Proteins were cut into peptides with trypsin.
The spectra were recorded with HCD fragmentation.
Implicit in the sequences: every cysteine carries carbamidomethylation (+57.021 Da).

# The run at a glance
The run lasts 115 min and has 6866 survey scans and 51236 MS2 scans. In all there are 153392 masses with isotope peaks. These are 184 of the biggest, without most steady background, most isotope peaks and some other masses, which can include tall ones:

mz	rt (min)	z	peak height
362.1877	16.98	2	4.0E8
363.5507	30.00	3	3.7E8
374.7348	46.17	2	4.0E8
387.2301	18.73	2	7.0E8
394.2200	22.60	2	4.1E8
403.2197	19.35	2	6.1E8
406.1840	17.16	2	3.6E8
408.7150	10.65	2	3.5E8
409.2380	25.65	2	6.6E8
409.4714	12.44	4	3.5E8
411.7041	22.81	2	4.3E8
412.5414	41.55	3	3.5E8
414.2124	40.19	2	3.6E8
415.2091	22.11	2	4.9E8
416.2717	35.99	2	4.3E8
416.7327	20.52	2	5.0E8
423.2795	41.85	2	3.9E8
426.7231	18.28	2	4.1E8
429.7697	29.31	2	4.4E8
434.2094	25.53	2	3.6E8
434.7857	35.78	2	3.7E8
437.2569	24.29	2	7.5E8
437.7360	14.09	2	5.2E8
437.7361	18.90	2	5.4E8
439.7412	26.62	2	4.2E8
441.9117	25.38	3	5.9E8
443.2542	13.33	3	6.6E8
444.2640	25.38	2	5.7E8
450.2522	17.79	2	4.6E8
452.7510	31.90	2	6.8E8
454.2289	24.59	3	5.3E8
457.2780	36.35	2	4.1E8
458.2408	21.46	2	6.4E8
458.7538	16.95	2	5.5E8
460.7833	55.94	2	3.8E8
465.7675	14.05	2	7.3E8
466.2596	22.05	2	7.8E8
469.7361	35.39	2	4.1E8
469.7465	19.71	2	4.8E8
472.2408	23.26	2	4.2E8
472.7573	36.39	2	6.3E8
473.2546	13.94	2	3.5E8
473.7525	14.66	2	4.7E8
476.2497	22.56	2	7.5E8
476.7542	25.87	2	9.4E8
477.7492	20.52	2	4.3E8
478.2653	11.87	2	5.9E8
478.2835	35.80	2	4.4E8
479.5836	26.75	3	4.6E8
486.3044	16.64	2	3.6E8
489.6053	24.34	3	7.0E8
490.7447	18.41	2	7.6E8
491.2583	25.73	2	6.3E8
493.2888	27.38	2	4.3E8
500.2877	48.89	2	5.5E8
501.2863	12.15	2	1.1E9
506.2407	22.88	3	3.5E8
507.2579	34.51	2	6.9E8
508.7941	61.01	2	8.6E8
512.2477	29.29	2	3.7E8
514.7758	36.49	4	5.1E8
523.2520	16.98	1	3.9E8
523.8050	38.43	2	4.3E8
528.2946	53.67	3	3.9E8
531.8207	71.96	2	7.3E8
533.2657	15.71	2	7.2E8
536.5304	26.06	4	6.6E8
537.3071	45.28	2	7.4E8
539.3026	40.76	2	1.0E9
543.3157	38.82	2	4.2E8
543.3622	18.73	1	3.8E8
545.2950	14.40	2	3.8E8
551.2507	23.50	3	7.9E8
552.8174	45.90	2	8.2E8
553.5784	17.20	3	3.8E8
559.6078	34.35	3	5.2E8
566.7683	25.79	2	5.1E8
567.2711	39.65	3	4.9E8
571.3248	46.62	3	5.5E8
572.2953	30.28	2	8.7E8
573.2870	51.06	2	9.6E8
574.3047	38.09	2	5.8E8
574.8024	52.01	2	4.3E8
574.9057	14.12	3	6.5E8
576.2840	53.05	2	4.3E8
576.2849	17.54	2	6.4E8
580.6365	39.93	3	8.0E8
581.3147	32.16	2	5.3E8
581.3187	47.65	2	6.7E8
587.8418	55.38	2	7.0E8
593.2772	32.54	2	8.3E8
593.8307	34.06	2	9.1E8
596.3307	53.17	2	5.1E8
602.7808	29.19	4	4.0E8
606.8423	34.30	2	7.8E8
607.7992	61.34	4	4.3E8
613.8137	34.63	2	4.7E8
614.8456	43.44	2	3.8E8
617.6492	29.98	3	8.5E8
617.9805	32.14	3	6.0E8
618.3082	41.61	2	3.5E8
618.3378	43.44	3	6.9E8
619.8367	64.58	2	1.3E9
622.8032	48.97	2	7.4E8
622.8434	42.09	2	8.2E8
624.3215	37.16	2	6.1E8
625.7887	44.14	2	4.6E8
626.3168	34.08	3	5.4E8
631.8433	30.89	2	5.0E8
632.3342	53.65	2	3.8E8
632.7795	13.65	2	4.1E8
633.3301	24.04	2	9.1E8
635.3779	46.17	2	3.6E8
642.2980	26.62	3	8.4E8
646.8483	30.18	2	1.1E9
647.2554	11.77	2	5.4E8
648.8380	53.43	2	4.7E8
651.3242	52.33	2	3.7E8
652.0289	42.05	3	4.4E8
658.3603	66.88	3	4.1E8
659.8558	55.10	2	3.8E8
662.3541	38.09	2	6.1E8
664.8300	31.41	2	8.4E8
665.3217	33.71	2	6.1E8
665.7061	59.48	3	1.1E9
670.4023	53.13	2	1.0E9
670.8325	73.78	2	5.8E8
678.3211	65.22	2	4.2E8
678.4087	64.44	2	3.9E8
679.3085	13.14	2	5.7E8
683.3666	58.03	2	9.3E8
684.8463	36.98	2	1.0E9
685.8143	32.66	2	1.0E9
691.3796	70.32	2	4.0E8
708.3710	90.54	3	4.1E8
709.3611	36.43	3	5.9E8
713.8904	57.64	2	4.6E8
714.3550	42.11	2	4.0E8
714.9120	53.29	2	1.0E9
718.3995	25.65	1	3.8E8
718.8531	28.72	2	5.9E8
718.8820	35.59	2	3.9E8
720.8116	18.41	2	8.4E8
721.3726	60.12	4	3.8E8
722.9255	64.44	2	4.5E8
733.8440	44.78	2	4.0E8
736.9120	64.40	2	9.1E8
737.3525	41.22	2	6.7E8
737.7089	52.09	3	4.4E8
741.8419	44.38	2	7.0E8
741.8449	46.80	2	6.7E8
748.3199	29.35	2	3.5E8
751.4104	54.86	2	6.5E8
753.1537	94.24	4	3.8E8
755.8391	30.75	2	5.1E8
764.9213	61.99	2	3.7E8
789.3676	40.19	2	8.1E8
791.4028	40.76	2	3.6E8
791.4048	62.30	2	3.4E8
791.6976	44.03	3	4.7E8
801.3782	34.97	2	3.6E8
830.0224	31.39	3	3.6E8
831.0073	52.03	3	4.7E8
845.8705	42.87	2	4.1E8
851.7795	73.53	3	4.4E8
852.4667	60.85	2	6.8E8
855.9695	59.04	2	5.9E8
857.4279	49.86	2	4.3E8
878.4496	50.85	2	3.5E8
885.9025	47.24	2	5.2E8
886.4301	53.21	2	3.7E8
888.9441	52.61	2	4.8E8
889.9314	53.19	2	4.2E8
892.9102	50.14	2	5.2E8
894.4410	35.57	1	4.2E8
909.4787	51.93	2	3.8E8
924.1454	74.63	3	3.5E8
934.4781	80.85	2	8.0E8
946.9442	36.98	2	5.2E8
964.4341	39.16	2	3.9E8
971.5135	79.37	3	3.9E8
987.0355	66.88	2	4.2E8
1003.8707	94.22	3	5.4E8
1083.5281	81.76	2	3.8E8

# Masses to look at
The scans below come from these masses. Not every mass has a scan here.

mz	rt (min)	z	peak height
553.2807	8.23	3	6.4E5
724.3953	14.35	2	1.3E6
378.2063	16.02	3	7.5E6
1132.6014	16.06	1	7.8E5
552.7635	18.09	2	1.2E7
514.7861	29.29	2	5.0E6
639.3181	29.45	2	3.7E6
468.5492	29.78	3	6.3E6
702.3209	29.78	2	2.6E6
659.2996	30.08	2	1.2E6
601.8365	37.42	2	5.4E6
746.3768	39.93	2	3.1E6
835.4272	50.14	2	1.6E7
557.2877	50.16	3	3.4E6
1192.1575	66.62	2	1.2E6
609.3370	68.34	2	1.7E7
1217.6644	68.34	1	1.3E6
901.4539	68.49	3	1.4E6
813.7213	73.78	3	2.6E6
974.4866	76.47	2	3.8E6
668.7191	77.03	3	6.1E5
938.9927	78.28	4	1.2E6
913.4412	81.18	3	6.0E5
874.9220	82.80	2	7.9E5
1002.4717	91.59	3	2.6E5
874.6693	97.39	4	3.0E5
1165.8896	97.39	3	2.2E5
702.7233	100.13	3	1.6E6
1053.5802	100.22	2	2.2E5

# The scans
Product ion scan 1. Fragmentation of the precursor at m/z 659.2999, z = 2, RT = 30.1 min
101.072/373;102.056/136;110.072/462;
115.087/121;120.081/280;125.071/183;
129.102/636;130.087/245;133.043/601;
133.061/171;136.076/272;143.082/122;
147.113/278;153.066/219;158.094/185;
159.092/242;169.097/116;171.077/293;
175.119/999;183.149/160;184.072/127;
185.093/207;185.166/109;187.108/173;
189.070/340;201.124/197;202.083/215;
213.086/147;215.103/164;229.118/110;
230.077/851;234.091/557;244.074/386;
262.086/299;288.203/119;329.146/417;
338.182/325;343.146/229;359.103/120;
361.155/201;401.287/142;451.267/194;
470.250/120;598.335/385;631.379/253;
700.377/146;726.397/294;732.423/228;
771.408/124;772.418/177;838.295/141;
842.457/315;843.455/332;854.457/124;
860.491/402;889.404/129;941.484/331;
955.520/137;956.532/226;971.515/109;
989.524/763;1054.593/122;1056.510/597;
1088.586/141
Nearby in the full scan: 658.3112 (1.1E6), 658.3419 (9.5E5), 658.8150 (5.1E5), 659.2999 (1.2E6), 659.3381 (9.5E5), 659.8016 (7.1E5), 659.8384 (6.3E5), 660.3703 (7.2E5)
Fragment matches: 175.119 y1; 338.182 y2; 451.267 y3; 598.335 y4; 726.397 y5; 854.457 y6; 941.484 y7; 1056.510 y8; 262.086 b2; 158.094 y1-NH3; 244.074 b2-H2O; 359.103 b3-H2O; 133.043 a1; 234.091 a2; 101.072 Q immonium; 120.081 F immonium; 136.076 Y immonium
Suggested sequence: CTDSQQFLYR, 0.99

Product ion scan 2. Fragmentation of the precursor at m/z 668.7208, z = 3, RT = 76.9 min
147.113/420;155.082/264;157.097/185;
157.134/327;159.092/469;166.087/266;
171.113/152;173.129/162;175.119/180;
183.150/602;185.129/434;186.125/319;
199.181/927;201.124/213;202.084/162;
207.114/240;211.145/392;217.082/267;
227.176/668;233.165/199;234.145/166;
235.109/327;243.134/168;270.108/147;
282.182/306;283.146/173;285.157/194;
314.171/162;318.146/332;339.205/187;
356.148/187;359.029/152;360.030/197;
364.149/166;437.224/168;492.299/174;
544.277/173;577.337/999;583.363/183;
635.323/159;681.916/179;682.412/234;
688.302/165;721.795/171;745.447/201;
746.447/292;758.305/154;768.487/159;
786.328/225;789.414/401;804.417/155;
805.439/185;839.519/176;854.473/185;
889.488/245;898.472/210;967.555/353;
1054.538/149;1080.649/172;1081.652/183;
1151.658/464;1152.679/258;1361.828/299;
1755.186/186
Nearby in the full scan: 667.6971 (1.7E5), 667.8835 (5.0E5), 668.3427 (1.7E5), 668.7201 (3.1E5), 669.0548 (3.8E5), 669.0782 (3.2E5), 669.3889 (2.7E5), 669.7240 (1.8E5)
Fragment matches: 147.113 y1; 234.145 y2; 583.363 y5; 967.555 y9; 1080.649 y10; 1151.658 y11; 1361.828 y13; 889.488 y17^2; 227.176 b2; 199.181 a2; 282.182 internal PIA; 314.171 internal AIE; 356.148 internal EEP; 1081.652 y10 isotope
Suggested sequence: ILASEEPIAIEAALHVLSK, 0.90

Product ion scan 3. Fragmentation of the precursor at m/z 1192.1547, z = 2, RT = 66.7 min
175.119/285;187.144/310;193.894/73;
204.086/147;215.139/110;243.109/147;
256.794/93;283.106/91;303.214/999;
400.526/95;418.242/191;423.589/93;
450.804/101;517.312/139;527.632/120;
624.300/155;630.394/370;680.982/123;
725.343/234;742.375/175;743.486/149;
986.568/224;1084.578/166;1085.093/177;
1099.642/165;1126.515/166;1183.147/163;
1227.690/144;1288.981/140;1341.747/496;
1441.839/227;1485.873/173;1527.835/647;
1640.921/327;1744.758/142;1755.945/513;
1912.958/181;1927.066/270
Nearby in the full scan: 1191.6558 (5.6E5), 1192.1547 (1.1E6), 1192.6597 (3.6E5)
Fragment matches: nothing assigned
Suggested sequence: no peptide assigned

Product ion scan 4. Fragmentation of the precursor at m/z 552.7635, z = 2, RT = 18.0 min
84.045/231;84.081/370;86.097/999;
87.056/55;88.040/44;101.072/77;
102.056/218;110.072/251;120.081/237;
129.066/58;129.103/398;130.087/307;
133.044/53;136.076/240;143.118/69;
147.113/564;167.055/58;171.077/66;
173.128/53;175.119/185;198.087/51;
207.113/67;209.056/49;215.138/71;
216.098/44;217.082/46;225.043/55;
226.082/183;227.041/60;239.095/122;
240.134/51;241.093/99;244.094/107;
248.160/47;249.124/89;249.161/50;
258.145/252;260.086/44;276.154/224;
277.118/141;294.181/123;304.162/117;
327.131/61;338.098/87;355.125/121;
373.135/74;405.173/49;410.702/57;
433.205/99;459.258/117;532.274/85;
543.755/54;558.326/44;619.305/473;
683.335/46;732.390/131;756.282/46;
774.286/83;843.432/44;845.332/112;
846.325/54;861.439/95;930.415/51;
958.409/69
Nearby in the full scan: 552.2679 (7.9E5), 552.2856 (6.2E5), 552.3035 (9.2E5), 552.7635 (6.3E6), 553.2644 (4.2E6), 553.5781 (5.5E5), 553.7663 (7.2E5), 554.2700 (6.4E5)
Fragment matches: 175.119 y1; 304.162 y2; 433.205 y3; 532.274 y4; 619.305 y5; 732.390 y6; 861.439 y7; 244.094 b2; 373.135 b3; 930.415 b8; 226.082 b2-H2O; 355.125 b3-H2O; 102.056 a1; 216.098 a2; 543.755 prec-H2O^2; 84.045 E-H2O immonium; 86.097 L/I immonium; 87.056 N immonium
Suggested sequence: ENEISVEER, 0.99

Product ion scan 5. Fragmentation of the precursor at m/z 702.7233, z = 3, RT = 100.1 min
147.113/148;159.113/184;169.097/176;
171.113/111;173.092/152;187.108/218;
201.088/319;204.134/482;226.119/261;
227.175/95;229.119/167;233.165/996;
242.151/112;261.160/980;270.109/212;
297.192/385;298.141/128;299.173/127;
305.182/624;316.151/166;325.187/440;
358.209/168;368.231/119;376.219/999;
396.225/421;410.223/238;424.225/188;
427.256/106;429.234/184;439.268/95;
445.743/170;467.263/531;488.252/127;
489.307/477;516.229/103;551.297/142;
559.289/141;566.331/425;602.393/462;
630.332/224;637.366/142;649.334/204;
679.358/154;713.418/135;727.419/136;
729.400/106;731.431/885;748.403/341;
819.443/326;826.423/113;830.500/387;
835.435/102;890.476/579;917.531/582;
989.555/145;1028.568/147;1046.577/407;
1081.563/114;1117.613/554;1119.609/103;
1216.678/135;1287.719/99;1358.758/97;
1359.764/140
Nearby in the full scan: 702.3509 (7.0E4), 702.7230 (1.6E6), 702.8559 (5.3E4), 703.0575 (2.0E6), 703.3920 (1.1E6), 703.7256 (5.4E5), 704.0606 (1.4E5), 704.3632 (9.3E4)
Fragment matches: 147.113 y1; 204.134 y2; 305.182 y3; 376.219 y4; 489.307 y5; 602.393 y6; 731.431 y7; 830.500 y8; 917.531 y9; 1046.577 y10; 1117.613 y11; 1216.678 y12; 1287.719 y13; 1358.758 y14; 261.160 b2; 424.225 b3; 649.334 b6; 748.403 b7; 819.443 b8; 890.476 b9; 989.555 b10; 187.108 y2-NH3; 358.209 y4-H2O; 713.418 y7-H2O; 1028.568 y10-H2O; 233.165 a2; 396.225 a3; 169.097 internal PA; 171.113 internal VA; 173.092 internal AT; 201.088 internal AE; 226.119 internal PAG; 227.175 internal LI; 229.119 internal VE; 242.151 internal VAA; 298.141 internal ESV-H2O; 299.173 internal AGVA; 316.151 internal ESV; 325.187 internal PAGV; 427.256 internal ELIA; 429.234 internal SVEL; 467.263 internal PAGVAA; 1359.764 y14 isotope
Suggested sequence: FLYPAGVAAVAESVELIATGK, 0.99

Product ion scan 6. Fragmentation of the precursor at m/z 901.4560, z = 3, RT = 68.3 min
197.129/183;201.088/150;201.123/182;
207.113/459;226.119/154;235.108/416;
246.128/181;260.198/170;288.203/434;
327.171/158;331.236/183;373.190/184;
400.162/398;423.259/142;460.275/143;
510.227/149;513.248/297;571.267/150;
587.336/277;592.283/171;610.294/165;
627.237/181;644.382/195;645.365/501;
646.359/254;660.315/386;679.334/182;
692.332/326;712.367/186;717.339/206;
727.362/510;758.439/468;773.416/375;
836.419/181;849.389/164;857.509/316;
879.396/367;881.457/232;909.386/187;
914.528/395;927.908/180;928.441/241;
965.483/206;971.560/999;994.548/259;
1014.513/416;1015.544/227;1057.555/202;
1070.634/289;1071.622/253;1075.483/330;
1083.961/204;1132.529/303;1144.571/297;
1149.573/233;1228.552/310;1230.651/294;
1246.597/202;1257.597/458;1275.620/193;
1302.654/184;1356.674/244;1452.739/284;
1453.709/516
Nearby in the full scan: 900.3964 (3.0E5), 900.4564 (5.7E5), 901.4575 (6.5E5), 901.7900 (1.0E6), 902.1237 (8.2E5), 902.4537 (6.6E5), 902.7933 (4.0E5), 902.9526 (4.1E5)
Fragment matches: 260.198 y2; 331.236 y3; 460.275 y4; 645.365 y6; 758.439 y7; 857.509 y8; 914.528 y9; 971.560 y10; 1070.634 y11; 1230.651 y12; 400.162 b3; 513.248 b4; 660.315 b5; 717.339 b6; 928.441 b8; 1075.483 b9; 1132.529 b10; 692.332 b13-H2O^2; 235.108 a2
Suggested sequence: FDHLFGPNFGPTAACVGGVIGQEAIK, 0.99

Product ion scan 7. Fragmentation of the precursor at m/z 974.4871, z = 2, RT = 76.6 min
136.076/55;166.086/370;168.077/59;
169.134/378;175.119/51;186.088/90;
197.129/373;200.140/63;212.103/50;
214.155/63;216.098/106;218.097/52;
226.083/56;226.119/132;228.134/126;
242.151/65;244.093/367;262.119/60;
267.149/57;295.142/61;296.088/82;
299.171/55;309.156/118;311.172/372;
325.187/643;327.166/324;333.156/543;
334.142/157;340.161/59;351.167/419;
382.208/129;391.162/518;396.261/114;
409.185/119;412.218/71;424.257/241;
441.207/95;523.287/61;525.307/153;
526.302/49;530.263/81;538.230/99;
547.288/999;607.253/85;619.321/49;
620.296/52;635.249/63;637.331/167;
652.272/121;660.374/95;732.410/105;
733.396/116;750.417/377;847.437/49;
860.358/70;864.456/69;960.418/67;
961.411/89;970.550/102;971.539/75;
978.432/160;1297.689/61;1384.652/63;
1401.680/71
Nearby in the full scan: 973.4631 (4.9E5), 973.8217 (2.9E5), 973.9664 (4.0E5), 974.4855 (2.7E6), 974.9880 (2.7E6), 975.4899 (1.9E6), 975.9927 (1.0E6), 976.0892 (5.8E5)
Fragment matches: 166.086 y1; 351.167 y3; 547.288 y5; 660.374 y6; 244.093 b2; 391.162 b3; 538.230 b4; 652.272 b5; 978.432 b8; 1401.680 b12; 333.156 y3-H2O; 334.142 y3-NH3; 530.263 y5-NH3; 226.083 b2-H2O; 635.249 b5-NH3; 860.358 b7-NH3; 960.418 b8-H2O; 961.411 b8-NH3; 1384.652 b12-NH3; 216.098 a2; 309.156 internal PQT-H2O; 311.172 internal PVN; 325.187 internal NIP; 327.166 internal PQT; 340.161 internal NPQ; 382.208 internal PVQG; 409.185 internal FFN; 412.218 internal TPVN; 424.257 internal PVNI; 441.207 internal NPQT; 523.287 internal PQTPV; 637.331 internal PQTPVN
Suggested sequence: NEFFNPQTPVNIPVQGF, 0.99

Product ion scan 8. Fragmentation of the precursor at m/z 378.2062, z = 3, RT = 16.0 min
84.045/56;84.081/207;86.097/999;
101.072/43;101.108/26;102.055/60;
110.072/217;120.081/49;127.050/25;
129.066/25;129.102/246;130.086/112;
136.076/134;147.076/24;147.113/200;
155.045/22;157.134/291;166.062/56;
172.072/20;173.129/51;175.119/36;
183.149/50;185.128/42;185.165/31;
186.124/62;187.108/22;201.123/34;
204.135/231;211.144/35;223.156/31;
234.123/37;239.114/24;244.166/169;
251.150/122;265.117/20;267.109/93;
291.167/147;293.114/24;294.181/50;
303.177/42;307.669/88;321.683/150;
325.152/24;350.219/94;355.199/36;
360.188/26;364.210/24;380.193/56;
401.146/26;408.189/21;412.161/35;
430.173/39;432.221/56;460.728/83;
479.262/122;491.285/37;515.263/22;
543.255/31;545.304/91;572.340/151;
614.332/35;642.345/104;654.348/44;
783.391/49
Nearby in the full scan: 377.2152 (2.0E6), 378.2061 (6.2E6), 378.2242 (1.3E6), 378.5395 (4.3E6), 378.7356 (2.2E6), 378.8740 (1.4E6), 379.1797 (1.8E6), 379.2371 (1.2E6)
Fragment matches: 147.113 y1; 204.135 y2; 291.167 y3; 491.285 y5; 654.348 y6; 783.391 y7; 460.728 y8^2; 350.219 b3; 479.262 b4; 129.102 y1-H2O; 130.086 y1-NH3; 186.124 y2-H2O; 187.108 y2-NH3; 360.188 y4-H2O; 185.165 a2; 173.129 internal IS-CO; 201.123 internal IS; 223.156 internal LH-CO; 239.114 internal HE-CO; 251.150 internal LH; 265.117 internal EY-CO; 267.109 internal HE; 293.114 internal EY; 380.193 internal LHE; 412.161 internal HEY-H2O; 430.173 internal HEY; 543.255 internal LHEY; 84.045 E-H2O immonium; 84.081 K-NH3 immonium; 86.097 L/I immonium; 101.108 K immonium; 102.055 E immonium; 110.072 H immonium; 136.076 Y immonium
Suggested sequence: VLHEYISSGK, 0.99

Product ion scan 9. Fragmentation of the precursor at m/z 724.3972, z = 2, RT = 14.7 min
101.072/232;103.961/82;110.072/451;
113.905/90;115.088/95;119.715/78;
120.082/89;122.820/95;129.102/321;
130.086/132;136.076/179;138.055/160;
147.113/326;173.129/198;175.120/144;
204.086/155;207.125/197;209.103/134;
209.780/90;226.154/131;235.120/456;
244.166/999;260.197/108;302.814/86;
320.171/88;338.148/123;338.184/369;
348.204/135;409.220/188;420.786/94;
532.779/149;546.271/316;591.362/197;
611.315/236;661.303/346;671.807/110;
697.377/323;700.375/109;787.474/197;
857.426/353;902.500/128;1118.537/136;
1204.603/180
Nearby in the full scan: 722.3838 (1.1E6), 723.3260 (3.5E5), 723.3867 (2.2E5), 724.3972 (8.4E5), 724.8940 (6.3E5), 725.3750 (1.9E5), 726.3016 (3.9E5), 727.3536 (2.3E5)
Fragment matches: 147.113 y1; 244.166 y2; 591.362 y5; 787.474 y7; 902.500 y8; 338.184 b3; 409.220 b4; 546.271 b5; 661.303 b6; 857.426 b8; 1204.603 b11; 129.102 y1-H2O; 130.086 y1-NH3; 226.154 y2-H2O; 320.171 b3-H2O; 173.129 a2; 207.125 internal PH-CO; 209.103 internal HA; 235.120 internal PH; 348.204 internal PHL; 110.072 H immonium
Suggested sequence: VTHAHDPVPHLPK, 0.99

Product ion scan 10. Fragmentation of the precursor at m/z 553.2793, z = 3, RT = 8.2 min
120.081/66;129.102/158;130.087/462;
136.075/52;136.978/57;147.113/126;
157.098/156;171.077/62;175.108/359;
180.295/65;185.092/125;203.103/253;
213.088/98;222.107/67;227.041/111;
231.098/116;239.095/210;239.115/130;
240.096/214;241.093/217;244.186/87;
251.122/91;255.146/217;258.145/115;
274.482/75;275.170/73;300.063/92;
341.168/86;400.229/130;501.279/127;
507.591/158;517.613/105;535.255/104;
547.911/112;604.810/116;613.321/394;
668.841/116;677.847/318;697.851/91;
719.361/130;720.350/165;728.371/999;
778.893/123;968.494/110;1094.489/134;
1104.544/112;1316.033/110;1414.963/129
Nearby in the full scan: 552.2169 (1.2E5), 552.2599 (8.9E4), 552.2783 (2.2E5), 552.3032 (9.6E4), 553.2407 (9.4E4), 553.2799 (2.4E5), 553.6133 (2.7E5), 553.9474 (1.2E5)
Fragment matches: 400.229 y4; 501.279 y5; 968.494 y9; 613.321 y11^2; 677.847 y12^2; 728.371 y13^2; 778.893 y14^2; 203.103 b2; 255.146 y2-NH3; 604.810 y11-NH3^2; 668.841 y12-H2O^2; 719.361 y13-H2O^2; 185.092 b2-H2O; 175.108 a2; 213.088 internal TE-H2O; 231.098 internal TE
Suggested sequence: TTTETRPQQNTGAPR, 0.99

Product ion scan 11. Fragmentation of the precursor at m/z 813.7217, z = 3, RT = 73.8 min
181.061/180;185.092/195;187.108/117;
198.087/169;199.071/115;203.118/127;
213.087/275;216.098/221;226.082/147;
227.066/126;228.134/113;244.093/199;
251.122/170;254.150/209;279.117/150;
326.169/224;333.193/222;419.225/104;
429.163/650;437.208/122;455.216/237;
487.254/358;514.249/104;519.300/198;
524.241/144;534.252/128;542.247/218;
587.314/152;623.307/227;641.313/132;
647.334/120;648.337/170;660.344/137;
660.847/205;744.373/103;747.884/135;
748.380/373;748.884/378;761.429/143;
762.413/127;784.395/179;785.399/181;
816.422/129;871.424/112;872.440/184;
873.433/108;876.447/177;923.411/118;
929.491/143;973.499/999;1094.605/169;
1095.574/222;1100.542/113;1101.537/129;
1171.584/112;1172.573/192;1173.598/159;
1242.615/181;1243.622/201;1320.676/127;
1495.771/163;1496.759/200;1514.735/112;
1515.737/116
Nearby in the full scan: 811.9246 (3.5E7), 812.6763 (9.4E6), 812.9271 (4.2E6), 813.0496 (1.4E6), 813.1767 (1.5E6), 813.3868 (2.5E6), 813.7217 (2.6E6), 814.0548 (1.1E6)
Fragment matches: 333.193 y2; 519.300 y4; 648.337 y5; 876.447 y7; 973.499 y8; 487.254 y8^2; 1514.735 y13; 279.117 b2; 923.411 b8; 784.395 y14-H2O^2; 251.122 a2; 326.169 internal DLP; 429.163 internal PSED; 455.216 internal EDLP; 542.247 internal PSEDL; 641.313 internal PDLESV; 1515.737 y13 isotope
Suggested sequence: FMVQSCVAPSEDLPDLESVWK picked at isotope +2, 0.90

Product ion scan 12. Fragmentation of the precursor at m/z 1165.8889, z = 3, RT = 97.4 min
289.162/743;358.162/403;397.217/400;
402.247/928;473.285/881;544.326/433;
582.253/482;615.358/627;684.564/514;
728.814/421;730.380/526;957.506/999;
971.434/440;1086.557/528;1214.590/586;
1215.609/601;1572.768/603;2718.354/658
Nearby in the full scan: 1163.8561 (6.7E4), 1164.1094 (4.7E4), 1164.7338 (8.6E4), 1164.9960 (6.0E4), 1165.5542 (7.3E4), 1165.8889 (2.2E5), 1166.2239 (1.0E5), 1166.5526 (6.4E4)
Fragment matches: 289.162 y2; 402.247 y3; 473.285 y4; 544.326 y5; 615.358 y6; 730.380 y7; 957.506 y9; 1086.557 y10; 1215.609 y11; 1572.768 y14; 358.162 internal LDE
Suggested sequence: DSPEPEENNKDDVDILLDELEQ(+0.98)NLDAAALNR, 0.85; or DSPEPEENNKDDVDILLDELEQN(+0.98)LDAAALNR, 0.05

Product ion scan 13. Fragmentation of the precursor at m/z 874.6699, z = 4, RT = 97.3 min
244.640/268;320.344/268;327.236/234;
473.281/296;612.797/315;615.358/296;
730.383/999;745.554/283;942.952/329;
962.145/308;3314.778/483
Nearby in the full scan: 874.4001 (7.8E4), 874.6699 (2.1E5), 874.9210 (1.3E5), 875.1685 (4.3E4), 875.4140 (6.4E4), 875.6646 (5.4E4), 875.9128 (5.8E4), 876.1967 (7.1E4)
Fragment matches: 473.281 y4; 615.358 y6; 730.383 y7
Suggested sequence: DSPEPEENNKDDVDILLDELEQNLDAAALNR picked at isotope +1, 0.55; or other, 0.45

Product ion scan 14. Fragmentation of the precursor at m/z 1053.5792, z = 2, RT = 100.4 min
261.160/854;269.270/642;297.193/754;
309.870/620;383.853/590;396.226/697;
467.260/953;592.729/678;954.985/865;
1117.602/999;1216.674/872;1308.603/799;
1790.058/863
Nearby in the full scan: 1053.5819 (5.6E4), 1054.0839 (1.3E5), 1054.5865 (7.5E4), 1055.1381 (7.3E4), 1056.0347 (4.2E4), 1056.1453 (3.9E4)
The same neutral mass as scan 5, at another charge and at about the same time. The peaks in common include scan 5's b2, y11 and y12.
Fragment matches: 1117.602 y11; 1216.674 y12; 261.160 b2; 396.226 a3; 467.260 internal PAGVAA
Suggested sequence: FLYPAGVAAVAESVELIATGK, 0.60; or other, 0.40

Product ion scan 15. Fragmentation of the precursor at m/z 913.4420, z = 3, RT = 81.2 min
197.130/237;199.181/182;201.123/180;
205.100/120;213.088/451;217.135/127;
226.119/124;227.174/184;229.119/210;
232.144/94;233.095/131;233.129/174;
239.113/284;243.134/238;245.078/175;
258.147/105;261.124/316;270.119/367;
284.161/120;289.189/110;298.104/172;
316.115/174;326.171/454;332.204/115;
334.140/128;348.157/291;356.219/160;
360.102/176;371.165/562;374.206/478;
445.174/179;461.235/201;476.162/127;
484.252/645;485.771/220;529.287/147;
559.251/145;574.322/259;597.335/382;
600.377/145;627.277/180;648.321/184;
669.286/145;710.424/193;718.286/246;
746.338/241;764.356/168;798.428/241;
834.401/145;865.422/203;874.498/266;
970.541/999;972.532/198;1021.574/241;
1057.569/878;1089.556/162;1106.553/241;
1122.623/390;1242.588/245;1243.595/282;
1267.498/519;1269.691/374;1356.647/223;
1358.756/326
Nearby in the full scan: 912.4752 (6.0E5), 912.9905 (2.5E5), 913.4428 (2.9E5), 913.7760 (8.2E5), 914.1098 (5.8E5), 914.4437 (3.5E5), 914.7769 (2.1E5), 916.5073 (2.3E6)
Fragment matches: 270.119 y2; 371.165 y3; 484.252 y4; 597.335 y5; 710.424 y6; 970.541 y8; 485.771 y8^2; 1057.569 y9; 529.287 y9^2; 316.115 b3; 764.356 b7; 1267.498 b12; 298.104 b3-H2O; 445.174 b4-H2O; 746.338 b7-H2O; 334.140 internal GEF; 348.157 internal SPY; 360.102 internal DDE; 374.206 internal PYL; 600.377 internal PYLII
Suggested sequence: EGEFSLTGSDDEITSISPYLIITHN, 0.90

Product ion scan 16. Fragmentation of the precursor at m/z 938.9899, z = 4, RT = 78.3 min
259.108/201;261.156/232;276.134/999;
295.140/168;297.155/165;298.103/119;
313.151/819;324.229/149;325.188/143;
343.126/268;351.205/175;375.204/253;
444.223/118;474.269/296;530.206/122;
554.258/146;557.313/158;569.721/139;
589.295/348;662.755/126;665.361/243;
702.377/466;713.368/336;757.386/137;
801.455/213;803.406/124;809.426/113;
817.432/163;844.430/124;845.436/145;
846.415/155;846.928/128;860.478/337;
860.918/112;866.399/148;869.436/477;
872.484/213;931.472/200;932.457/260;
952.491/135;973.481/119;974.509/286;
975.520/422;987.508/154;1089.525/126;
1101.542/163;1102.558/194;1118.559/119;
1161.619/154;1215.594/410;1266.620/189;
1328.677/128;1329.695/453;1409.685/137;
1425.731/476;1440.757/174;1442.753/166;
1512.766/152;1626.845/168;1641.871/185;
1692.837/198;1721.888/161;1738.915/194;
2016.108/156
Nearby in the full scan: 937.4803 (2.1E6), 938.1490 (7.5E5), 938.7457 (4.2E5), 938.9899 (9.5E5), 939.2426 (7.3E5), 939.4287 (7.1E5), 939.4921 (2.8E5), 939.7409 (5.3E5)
Fragment matches: 261.156 y2; 474.269 y4; 589.295 y5; 702.377 y6; 801.455 y7; 872.484 y8; 987.508 y9; 1101.542 y10; 1215.594 y11; 1328.677 y12; 1425.731 y13; 713.368 y13^2; 1512.766 y14; 869.436 y16^2; 1738.915 y31^2; 276.134 b2; 375.204 b3; 817.432 b7; 846.415 b14^2; 1440.757 b25^2; 860.918 y16-NH3^2; 259.108 b2-NH3; 444.223 b4-H2O; 557.313 b5-H2O; 295.140 internal PQS-H2O; 313.151 internal PQS; 324.229 internal PLI; 325.188 internal PLN; 554.258 internal PLNND
Suggested sequence: FQVSILEQCFDKPVPLIPQSPLNNDAVIDNVNK picked at isotope +1, 0.60; or FQVSILEQ(+0.98)CFDKPVPLIPQSPLNNDAVIDNVNK, 0.35
Deamidation and a 13C precursor both add about 1 Da.

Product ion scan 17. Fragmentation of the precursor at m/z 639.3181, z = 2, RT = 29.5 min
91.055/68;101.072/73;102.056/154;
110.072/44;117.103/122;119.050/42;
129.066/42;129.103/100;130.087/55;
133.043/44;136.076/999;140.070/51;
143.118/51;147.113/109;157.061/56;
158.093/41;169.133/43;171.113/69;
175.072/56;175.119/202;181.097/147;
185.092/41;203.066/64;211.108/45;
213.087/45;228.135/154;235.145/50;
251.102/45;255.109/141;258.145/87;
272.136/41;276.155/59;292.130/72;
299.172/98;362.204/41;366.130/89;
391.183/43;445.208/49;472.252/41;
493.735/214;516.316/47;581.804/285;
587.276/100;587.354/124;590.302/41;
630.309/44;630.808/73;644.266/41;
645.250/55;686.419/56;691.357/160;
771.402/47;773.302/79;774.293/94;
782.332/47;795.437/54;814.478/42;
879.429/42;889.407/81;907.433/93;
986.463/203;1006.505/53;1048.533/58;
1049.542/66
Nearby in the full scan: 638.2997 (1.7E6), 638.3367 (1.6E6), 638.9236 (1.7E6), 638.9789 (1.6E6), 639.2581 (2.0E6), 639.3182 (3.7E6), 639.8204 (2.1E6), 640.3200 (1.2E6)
Fragment matches: 175.119 y1; 691.357 y6; 907.433 y8; 1006.505 y9; 581.804 y10^2; 272.136 b2; 472.252 b4; 587.276 b5; 771.402 b7; 158.093 y1-NH3; 255.109 b2-NH3; 630.309 prec-H2O^2; 630.808 prec-NH3^2; 133.043 C(cam) immonium
Suggested sequence: DRVTDALCATR, 0.99
Probably co-isolated: REQDDEPTEQVAIVER [z=3] - 516.316 y4; 587.354 y5; 644.266 b5; 686.419 y6; 773.302 b6; 814.478 y7

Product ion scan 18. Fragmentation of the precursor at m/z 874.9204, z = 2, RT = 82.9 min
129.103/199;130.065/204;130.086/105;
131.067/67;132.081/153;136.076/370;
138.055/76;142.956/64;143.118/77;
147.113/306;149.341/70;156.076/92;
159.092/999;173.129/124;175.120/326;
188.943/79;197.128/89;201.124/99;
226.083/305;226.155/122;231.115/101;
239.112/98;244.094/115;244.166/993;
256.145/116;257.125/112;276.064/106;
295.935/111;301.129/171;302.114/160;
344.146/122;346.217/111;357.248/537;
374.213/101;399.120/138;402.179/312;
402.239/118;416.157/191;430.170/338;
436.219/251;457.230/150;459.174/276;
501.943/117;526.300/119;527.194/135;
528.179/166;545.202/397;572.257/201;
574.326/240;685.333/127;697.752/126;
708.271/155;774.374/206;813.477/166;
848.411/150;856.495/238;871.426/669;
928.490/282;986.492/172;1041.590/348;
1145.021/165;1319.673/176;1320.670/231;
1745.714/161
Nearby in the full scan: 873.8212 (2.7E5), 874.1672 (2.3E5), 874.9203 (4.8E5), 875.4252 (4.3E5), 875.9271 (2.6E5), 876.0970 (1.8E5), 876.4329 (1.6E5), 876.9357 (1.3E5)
Fragment matches: 147.113 y1; 244.166 y2; 357.248 y3; 813.477 y7; 928.490 y8; 1041.590 y9; 1319.673 y11; 244.094 b2; 430.170 b3; 545.202 b4; 708.271 b5; 129.103 y1-H2O; 130.086 y1-NH3; 226.155 y2-H2O; 226.083 b2-H2O; 527.194 b4-H2O; 528.179 b4-NH3; 402.179 a3; 301.129 internal NW; 302.114 internal WD; 344.146 internal DEV; 416.157 internal NWD; 457.230 internal LDEV; 459.174 internal DEVD; 136.076 Y immonium; 159.092 W immonium; 1320.670 y11 isotope
Suggested sequence: (+42.01)-SNWDYLDEVDILPK, 0.90

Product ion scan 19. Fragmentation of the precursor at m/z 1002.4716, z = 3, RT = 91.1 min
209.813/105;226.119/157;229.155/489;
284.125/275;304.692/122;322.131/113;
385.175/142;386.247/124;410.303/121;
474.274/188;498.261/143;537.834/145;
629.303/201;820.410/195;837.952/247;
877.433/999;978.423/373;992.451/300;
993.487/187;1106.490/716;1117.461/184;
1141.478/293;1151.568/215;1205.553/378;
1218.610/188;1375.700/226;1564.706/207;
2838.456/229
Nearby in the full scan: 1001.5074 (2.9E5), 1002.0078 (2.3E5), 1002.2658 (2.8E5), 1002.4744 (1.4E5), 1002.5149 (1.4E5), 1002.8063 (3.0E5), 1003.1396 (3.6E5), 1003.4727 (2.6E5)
Fragment matches: 820.410 y6; 877.433 y7; 992.451 y8; 1106.490 y9; 1205.553 y10; 1375.700 y12; 284.125 b3; 385.175 b4; 498.261 b5; 629.303 b6; 978.423 b9; 1141.478 b10
Suggested sequence: PADTIMFSDYLMGSTGLVNDGPFTNWR, 0.90

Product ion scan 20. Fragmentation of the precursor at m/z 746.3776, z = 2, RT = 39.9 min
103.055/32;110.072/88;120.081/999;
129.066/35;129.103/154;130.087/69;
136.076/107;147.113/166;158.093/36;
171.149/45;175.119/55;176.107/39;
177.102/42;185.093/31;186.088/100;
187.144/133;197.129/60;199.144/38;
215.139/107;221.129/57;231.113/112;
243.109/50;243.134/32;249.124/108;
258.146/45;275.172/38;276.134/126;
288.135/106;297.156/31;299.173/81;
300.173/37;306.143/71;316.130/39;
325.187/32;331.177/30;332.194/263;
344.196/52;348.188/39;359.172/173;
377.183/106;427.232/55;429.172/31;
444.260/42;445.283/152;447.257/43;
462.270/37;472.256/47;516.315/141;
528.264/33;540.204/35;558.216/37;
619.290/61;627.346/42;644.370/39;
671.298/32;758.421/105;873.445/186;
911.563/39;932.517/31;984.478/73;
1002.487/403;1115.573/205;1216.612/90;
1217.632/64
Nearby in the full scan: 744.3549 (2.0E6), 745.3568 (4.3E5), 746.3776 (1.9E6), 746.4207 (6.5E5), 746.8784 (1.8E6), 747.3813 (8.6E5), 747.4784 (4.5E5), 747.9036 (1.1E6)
Fragment matches: 147.113 y1; 275.172 y2; 332.194 y3; 445.283 y4; 516.315 y5; 644.370 y6; 758.421 y7; 873.445 y8; 1002.487 y9; 1115.573 y10; 1216.612 y11; 129.066 b2; 276.134 b3; 377.183 b4; 129.103 y1-H2O; 130.087 y1-NH3; 258.146 y2-NH3; 627.346 y6-NH3; 984.478 y9-H2O; 359.172 b4-H2O; 472.256 b5-H2O; 158.093 internal GQ-CO; 186.088 internal GQ; 187.144 internal TL-CO; 197.129 internal TL-H2O; 215.139 internal TL; 221.129 internal FT-CO; 231.113 internal FT-H2O; 243.109 internal NQ; 243.134 internal LE; 249.124 internal FT; 288.135 internal GFT-H2O; 299.173 internal LGQ; 306.143 internal GFT; 427.232 internal NQAL; 429.172 internal DNQA; 120.081 F immonium
Suggested sequence: AGFTLEDNQALGQK, 0.99

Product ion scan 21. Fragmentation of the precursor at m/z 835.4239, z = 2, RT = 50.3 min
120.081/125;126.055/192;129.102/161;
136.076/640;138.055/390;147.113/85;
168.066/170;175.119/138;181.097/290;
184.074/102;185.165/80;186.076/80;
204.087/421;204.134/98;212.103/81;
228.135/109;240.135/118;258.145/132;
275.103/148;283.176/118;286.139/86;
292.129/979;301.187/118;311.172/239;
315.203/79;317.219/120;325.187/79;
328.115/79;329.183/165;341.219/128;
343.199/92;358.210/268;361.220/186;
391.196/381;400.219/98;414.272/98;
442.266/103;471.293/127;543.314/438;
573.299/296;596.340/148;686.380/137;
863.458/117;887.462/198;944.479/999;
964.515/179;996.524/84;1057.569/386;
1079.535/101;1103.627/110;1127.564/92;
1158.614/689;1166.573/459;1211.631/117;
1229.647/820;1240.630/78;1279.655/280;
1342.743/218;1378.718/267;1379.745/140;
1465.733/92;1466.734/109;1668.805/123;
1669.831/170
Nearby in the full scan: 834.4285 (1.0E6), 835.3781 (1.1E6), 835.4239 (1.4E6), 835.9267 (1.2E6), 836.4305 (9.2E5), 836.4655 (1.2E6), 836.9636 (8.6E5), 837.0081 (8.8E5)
Fragment matches: 147.113 y1; 301.187 y3; 358.210 y4; 471.293 y5; 863.458 y9; 964.515 y10; 1079.535 y11; 1166.573 y12; 1279.655 y13; 1378.718 y14; 292.129 b2; 391.196 b3; 129.102 y1-H2O; 283.176 y3-H2O; 275.103 b2-NH3; 573.299 b5-H2O; 212.103 internal GGP; 228.135 internal LGG; 325.187 internal LGGP; 341.219 internal QVI; 120.081 F immonium; 136.076 Y immonium
Suggested sequence: YQVISDTGTSFLGGPK, 0.99
Probably co-isolated: VGTAIATIGSNLPDVSR [z=2] - 175.119 y1; 258.145 b3; 329.183 b4; 361.220 y3; 442.266 b5; 686.380 y6; 887.462 y8; 944.479 y9; 1057.569 y10; 1158.614 y11; 1229.647 y12

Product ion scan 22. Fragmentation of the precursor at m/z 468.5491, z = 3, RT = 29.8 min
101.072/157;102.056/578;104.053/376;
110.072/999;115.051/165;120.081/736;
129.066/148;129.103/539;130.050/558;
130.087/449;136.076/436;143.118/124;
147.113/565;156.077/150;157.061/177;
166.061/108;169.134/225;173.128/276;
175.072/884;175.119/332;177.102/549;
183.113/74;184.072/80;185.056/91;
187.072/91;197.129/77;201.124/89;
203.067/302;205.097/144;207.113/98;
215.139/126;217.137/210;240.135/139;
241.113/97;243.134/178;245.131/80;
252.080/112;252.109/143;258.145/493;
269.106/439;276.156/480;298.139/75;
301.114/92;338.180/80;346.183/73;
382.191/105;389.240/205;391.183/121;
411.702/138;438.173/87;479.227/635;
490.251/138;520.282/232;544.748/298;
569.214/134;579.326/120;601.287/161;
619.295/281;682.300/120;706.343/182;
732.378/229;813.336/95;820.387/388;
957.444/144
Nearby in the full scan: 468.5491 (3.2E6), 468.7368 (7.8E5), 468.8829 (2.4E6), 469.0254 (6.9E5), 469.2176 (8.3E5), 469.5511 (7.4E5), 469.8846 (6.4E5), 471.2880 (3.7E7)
Fragment matches: 147.113 y1; 276.156 y2; 389.240 y3; 520.282 y4; 706.343 y6; 820.387 y7; 957.444 y8; 479.227 y8^2; 544.748 y9^2; 601.287 y10^2; 203.067 b2; 129.103 y1-H2O; 130.087 y1-NH3; 258.145 y2-H2O; 185.056 b2-H2O; 298.139 b3-H2O; 175.072 a2; 173.128 internal SL-CO; 183.113 internal SL-H2O; 187.072 internal GE; 201.124 internal SL; 215.139 internal LE-CO; 217.137 internal LM-CO; 241.113 internal MH-CO; 243.134 internal LE; 245.131 internal LM; 252.109 internal HN; 269.106 internal MH; 301.114 internal NGE; 382.191 internal LMH; 438.173 internal HNGE; 102.056 E immonium; 104.053 M immonium; 110.072 H immonium
Suggested sequence: DSLMHNGEMLEK, 0.99

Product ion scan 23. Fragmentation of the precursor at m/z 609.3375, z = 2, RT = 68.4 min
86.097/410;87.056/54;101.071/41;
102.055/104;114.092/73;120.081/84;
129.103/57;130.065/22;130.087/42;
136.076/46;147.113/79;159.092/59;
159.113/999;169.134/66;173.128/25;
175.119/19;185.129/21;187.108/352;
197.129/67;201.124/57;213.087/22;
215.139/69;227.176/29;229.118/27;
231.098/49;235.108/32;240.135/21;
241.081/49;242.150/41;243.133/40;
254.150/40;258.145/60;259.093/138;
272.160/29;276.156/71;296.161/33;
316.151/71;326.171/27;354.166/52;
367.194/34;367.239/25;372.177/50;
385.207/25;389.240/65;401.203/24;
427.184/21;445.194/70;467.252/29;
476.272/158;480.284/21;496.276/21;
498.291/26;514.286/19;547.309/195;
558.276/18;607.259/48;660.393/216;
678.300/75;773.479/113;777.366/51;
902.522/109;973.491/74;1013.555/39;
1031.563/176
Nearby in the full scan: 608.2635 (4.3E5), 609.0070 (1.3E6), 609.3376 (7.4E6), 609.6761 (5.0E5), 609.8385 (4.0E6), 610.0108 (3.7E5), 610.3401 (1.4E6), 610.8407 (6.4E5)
Fragment matches: 147.113 y1; 276.156 y2; 389.240 y3; 476.272 y4; 547.309 y5; 660.393 y6; 773.479 y7; 902.522 y8; 1031.563 y9; 187.108 b2; 316.151 b3; 445.194 b4; 558.276 b5; 129.103 y1-H2O; 130.087 y1-NH3; 258.145 y2-H2O; 1013.555 y9-H2O; 427.184 b4-H2O; 159.113 a2; 173.128 internal SL-CO; 185.129 internal LA; 201.124 internal SL; 215.139 internal EI-CO; 227.176 internal IL; 229.118 internal VE; 231.098 internal EE-CO; 241.081 internal EE-H2O; 243.133 internal EI; 254.150 internal LAS-H2O; 259.093 internal EE; 272.160 internal LAS; 354.166 internal EEI-H2O; 372.177 internal EEI; 401.203 internal ASLE; 86.097 L/I immonium; 102.055 E immonium
Suggested sequence: SVEEILASLEK, 0.99

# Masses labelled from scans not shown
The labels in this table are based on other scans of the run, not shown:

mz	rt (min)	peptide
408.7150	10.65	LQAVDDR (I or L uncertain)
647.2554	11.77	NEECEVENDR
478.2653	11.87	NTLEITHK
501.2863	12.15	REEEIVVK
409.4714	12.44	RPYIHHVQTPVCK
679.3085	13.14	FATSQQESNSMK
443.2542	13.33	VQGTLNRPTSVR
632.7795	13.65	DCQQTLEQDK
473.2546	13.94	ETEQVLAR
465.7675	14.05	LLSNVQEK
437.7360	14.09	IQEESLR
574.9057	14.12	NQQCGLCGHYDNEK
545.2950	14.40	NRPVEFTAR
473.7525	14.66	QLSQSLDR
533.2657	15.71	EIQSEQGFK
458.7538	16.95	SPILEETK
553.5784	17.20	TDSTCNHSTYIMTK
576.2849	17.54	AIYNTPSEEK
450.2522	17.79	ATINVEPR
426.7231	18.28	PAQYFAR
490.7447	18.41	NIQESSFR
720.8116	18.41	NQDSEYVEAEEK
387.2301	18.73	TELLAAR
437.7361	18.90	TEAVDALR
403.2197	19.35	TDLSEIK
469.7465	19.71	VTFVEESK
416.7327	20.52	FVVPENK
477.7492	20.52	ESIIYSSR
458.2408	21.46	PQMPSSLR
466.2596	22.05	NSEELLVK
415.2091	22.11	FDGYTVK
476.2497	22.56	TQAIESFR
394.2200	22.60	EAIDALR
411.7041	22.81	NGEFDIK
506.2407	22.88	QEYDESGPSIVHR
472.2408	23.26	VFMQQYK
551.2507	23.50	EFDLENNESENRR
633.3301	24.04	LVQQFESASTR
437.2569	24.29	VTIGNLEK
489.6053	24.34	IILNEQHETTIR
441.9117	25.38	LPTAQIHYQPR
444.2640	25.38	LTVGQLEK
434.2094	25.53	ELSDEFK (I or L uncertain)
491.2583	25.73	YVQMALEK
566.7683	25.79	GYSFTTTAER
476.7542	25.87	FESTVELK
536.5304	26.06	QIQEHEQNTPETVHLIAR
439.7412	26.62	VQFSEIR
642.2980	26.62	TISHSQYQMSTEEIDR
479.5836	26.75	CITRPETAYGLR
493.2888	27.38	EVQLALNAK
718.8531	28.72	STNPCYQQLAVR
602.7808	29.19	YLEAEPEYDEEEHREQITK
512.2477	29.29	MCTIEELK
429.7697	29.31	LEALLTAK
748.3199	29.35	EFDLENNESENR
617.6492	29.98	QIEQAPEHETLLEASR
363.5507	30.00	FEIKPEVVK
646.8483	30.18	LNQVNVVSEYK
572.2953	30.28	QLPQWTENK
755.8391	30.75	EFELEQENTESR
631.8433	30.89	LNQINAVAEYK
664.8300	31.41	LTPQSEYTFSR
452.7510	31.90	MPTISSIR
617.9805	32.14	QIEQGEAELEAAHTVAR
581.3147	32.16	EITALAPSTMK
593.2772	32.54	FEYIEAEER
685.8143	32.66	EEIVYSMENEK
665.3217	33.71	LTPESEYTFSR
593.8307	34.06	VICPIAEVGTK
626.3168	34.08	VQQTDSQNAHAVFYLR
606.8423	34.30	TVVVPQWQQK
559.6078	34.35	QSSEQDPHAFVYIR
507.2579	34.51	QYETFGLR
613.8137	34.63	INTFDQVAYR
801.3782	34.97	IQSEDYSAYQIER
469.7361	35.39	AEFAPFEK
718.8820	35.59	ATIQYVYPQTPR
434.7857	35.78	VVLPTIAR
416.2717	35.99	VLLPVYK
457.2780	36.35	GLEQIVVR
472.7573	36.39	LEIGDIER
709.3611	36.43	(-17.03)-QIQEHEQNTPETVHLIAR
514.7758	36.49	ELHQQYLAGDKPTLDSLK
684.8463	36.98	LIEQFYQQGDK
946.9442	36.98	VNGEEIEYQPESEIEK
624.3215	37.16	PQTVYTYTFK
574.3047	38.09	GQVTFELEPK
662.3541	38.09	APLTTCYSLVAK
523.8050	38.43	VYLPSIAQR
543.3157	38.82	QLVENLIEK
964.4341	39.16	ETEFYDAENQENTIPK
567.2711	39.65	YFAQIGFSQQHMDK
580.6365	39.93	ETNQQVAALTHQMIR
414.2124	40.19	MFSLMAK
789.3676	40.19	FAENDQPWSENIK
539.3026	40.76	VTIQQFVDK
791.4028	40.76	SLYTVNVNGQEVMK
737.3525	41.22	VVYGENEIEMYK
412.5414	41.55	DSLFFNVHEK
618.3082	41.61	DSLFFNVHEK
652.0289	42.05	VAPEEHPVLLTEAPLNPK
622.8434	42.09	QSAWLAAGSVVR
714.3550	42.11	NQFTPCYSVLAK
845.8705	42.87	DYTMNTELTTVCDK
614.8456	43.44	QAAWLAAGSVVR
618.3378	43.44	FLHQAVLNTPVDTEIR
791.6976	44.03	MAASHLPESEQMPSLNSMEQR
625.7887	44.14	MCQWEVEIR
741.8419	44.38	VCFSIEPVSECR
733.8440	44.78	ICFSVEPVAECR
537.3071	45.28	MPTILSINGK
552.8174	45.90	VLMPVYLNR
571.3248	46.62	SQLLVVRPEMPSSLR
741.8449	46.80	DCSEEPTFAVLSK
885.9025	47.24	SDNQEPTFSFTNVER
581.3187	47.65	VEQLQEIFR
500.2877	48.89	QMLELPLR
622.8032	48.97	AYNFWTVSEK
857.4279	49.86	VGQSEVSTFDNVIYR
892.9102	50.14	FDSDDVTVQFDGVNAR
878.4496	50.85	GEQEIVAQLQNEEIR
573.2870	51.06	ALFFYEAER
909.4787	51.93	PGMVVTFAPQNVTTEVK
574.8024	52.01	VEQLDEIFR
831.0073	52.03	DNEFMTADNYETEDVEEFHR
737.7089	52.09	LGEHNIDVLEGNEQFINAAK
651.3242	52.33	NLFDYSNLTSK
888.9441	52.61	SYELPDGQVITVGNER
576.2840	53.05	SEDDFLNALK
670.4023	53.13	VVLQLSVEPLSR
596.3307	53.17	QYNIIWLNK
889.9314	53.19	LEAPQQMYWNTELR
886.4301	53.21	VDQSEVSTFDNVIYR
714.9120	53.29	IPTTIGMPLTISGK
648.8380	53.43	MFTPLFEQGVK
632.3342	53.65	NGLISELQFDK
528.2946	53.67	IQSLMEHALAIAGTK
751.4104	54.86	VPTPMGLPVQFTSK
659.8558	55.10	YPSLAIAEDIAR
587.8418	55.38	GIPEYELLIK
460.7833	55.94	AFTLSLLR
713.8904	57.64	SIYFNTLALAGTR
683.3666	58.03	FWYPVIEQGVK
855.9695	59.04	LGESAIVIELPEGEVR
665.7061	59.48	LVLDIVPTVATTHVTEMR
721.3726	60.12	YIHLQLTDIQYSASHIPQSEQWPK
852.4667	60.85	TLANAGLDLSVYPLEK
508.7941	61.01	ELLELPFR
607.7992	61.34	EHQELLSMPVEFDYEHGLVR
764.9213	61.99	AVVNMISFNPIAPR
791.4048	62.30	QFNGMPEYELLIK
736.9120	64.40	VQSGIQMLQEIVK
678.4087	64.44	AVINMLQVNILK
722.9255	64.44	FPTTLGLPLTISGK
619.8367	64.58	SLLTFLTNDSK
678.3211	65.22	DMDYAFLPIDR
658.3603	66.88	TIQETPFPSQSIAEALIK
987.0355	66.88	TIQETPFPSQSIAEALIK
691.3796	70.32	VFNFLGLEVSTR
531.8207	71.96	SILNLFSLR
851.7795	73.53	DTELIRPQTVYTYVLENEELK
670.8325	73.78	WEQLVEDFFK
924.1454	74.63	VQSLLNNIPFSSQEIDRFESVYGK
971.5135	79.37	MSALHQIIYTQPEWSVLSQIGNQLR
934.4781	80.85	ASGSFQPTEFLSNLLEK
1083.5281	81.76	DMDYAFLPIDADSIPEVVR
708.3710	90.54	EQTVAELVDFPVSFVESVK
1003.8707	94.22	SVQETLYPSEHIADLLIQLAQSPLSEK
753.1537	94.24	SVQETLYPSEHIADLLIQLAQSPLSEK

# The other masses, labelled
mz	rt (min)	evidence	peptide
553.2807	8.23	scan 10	TTTETRPQQNTGAPR
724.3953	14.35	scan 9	VTHAHDPVPHLPK
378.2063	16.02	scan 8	VLHEYISSGK
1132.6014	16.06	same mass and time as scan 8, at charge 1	VLHEYISSGK
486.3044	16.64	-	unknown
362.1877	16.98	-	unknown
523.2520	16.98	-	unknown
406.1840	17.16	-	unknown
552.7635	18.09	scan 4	ENEISVEER
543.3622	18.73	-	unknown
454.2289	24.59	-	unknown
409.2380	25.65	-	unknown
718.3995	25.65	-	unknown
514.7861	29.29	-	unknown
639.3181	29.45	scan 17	DRVTDALCATR
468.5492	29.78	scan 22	DSLMHNGEMLEK
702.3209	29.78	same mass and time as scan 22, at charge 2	DSLMHNGEMLEK
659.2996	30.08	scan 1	CTDSQQFLYR
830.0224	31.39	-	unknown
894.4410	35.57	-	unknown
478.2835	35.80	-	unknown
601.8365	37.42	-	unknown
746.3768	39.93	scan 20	AGFTLEDNQALGQK
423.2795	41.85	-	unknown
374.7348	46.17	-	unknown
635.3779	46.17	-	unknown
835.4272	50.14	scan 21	YQVISDTGTSFLGGPK
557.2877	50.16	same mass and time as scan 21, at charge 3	YQVISDTGTSFLGGPK
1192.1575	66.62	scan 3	unknown
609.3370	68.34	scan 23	SVEEILASLEK
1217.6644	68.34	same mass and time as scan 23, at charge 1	SVEEILASLEK
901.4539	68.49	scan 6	FDHLFGPNFGPTAACVGGVIGQEAIK
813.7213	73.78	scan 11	FMVQSCVAPSEDLPDLESVWK picked at isotope +2
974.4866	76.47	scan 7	NEFFNPQTPVNIPVQGF
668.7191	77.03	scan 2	ILASEEPIAIEAALHVLSK
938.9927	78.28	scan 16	FQVSILEQCFDKPVPLIPQSPLNNDAVIDNVNK picked at isotope +1 (uncertain)
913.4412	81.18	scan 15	EGEFSLTGSDDEITSISPYLIITHN
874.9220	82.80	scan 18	(+42.01)-SNWDYLDEVDILPK
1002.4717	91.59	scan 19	PADTIMFSDYLMGSTGLVNDGPFTNWR
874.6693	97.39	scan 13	DSPEPEENNKDDVDILLDELEQNLDAAALNR picked at isotope +1 (uncertain)
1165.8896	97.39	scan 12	DSPEPEENNKDDVDILLDELEQ(+0.98)NLDAAALNR
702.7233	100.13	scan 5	FLYPAGVAAVAESVELIATGK
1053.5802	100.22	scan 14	FLYPAGVAAVAESVELIATGK (uncertain)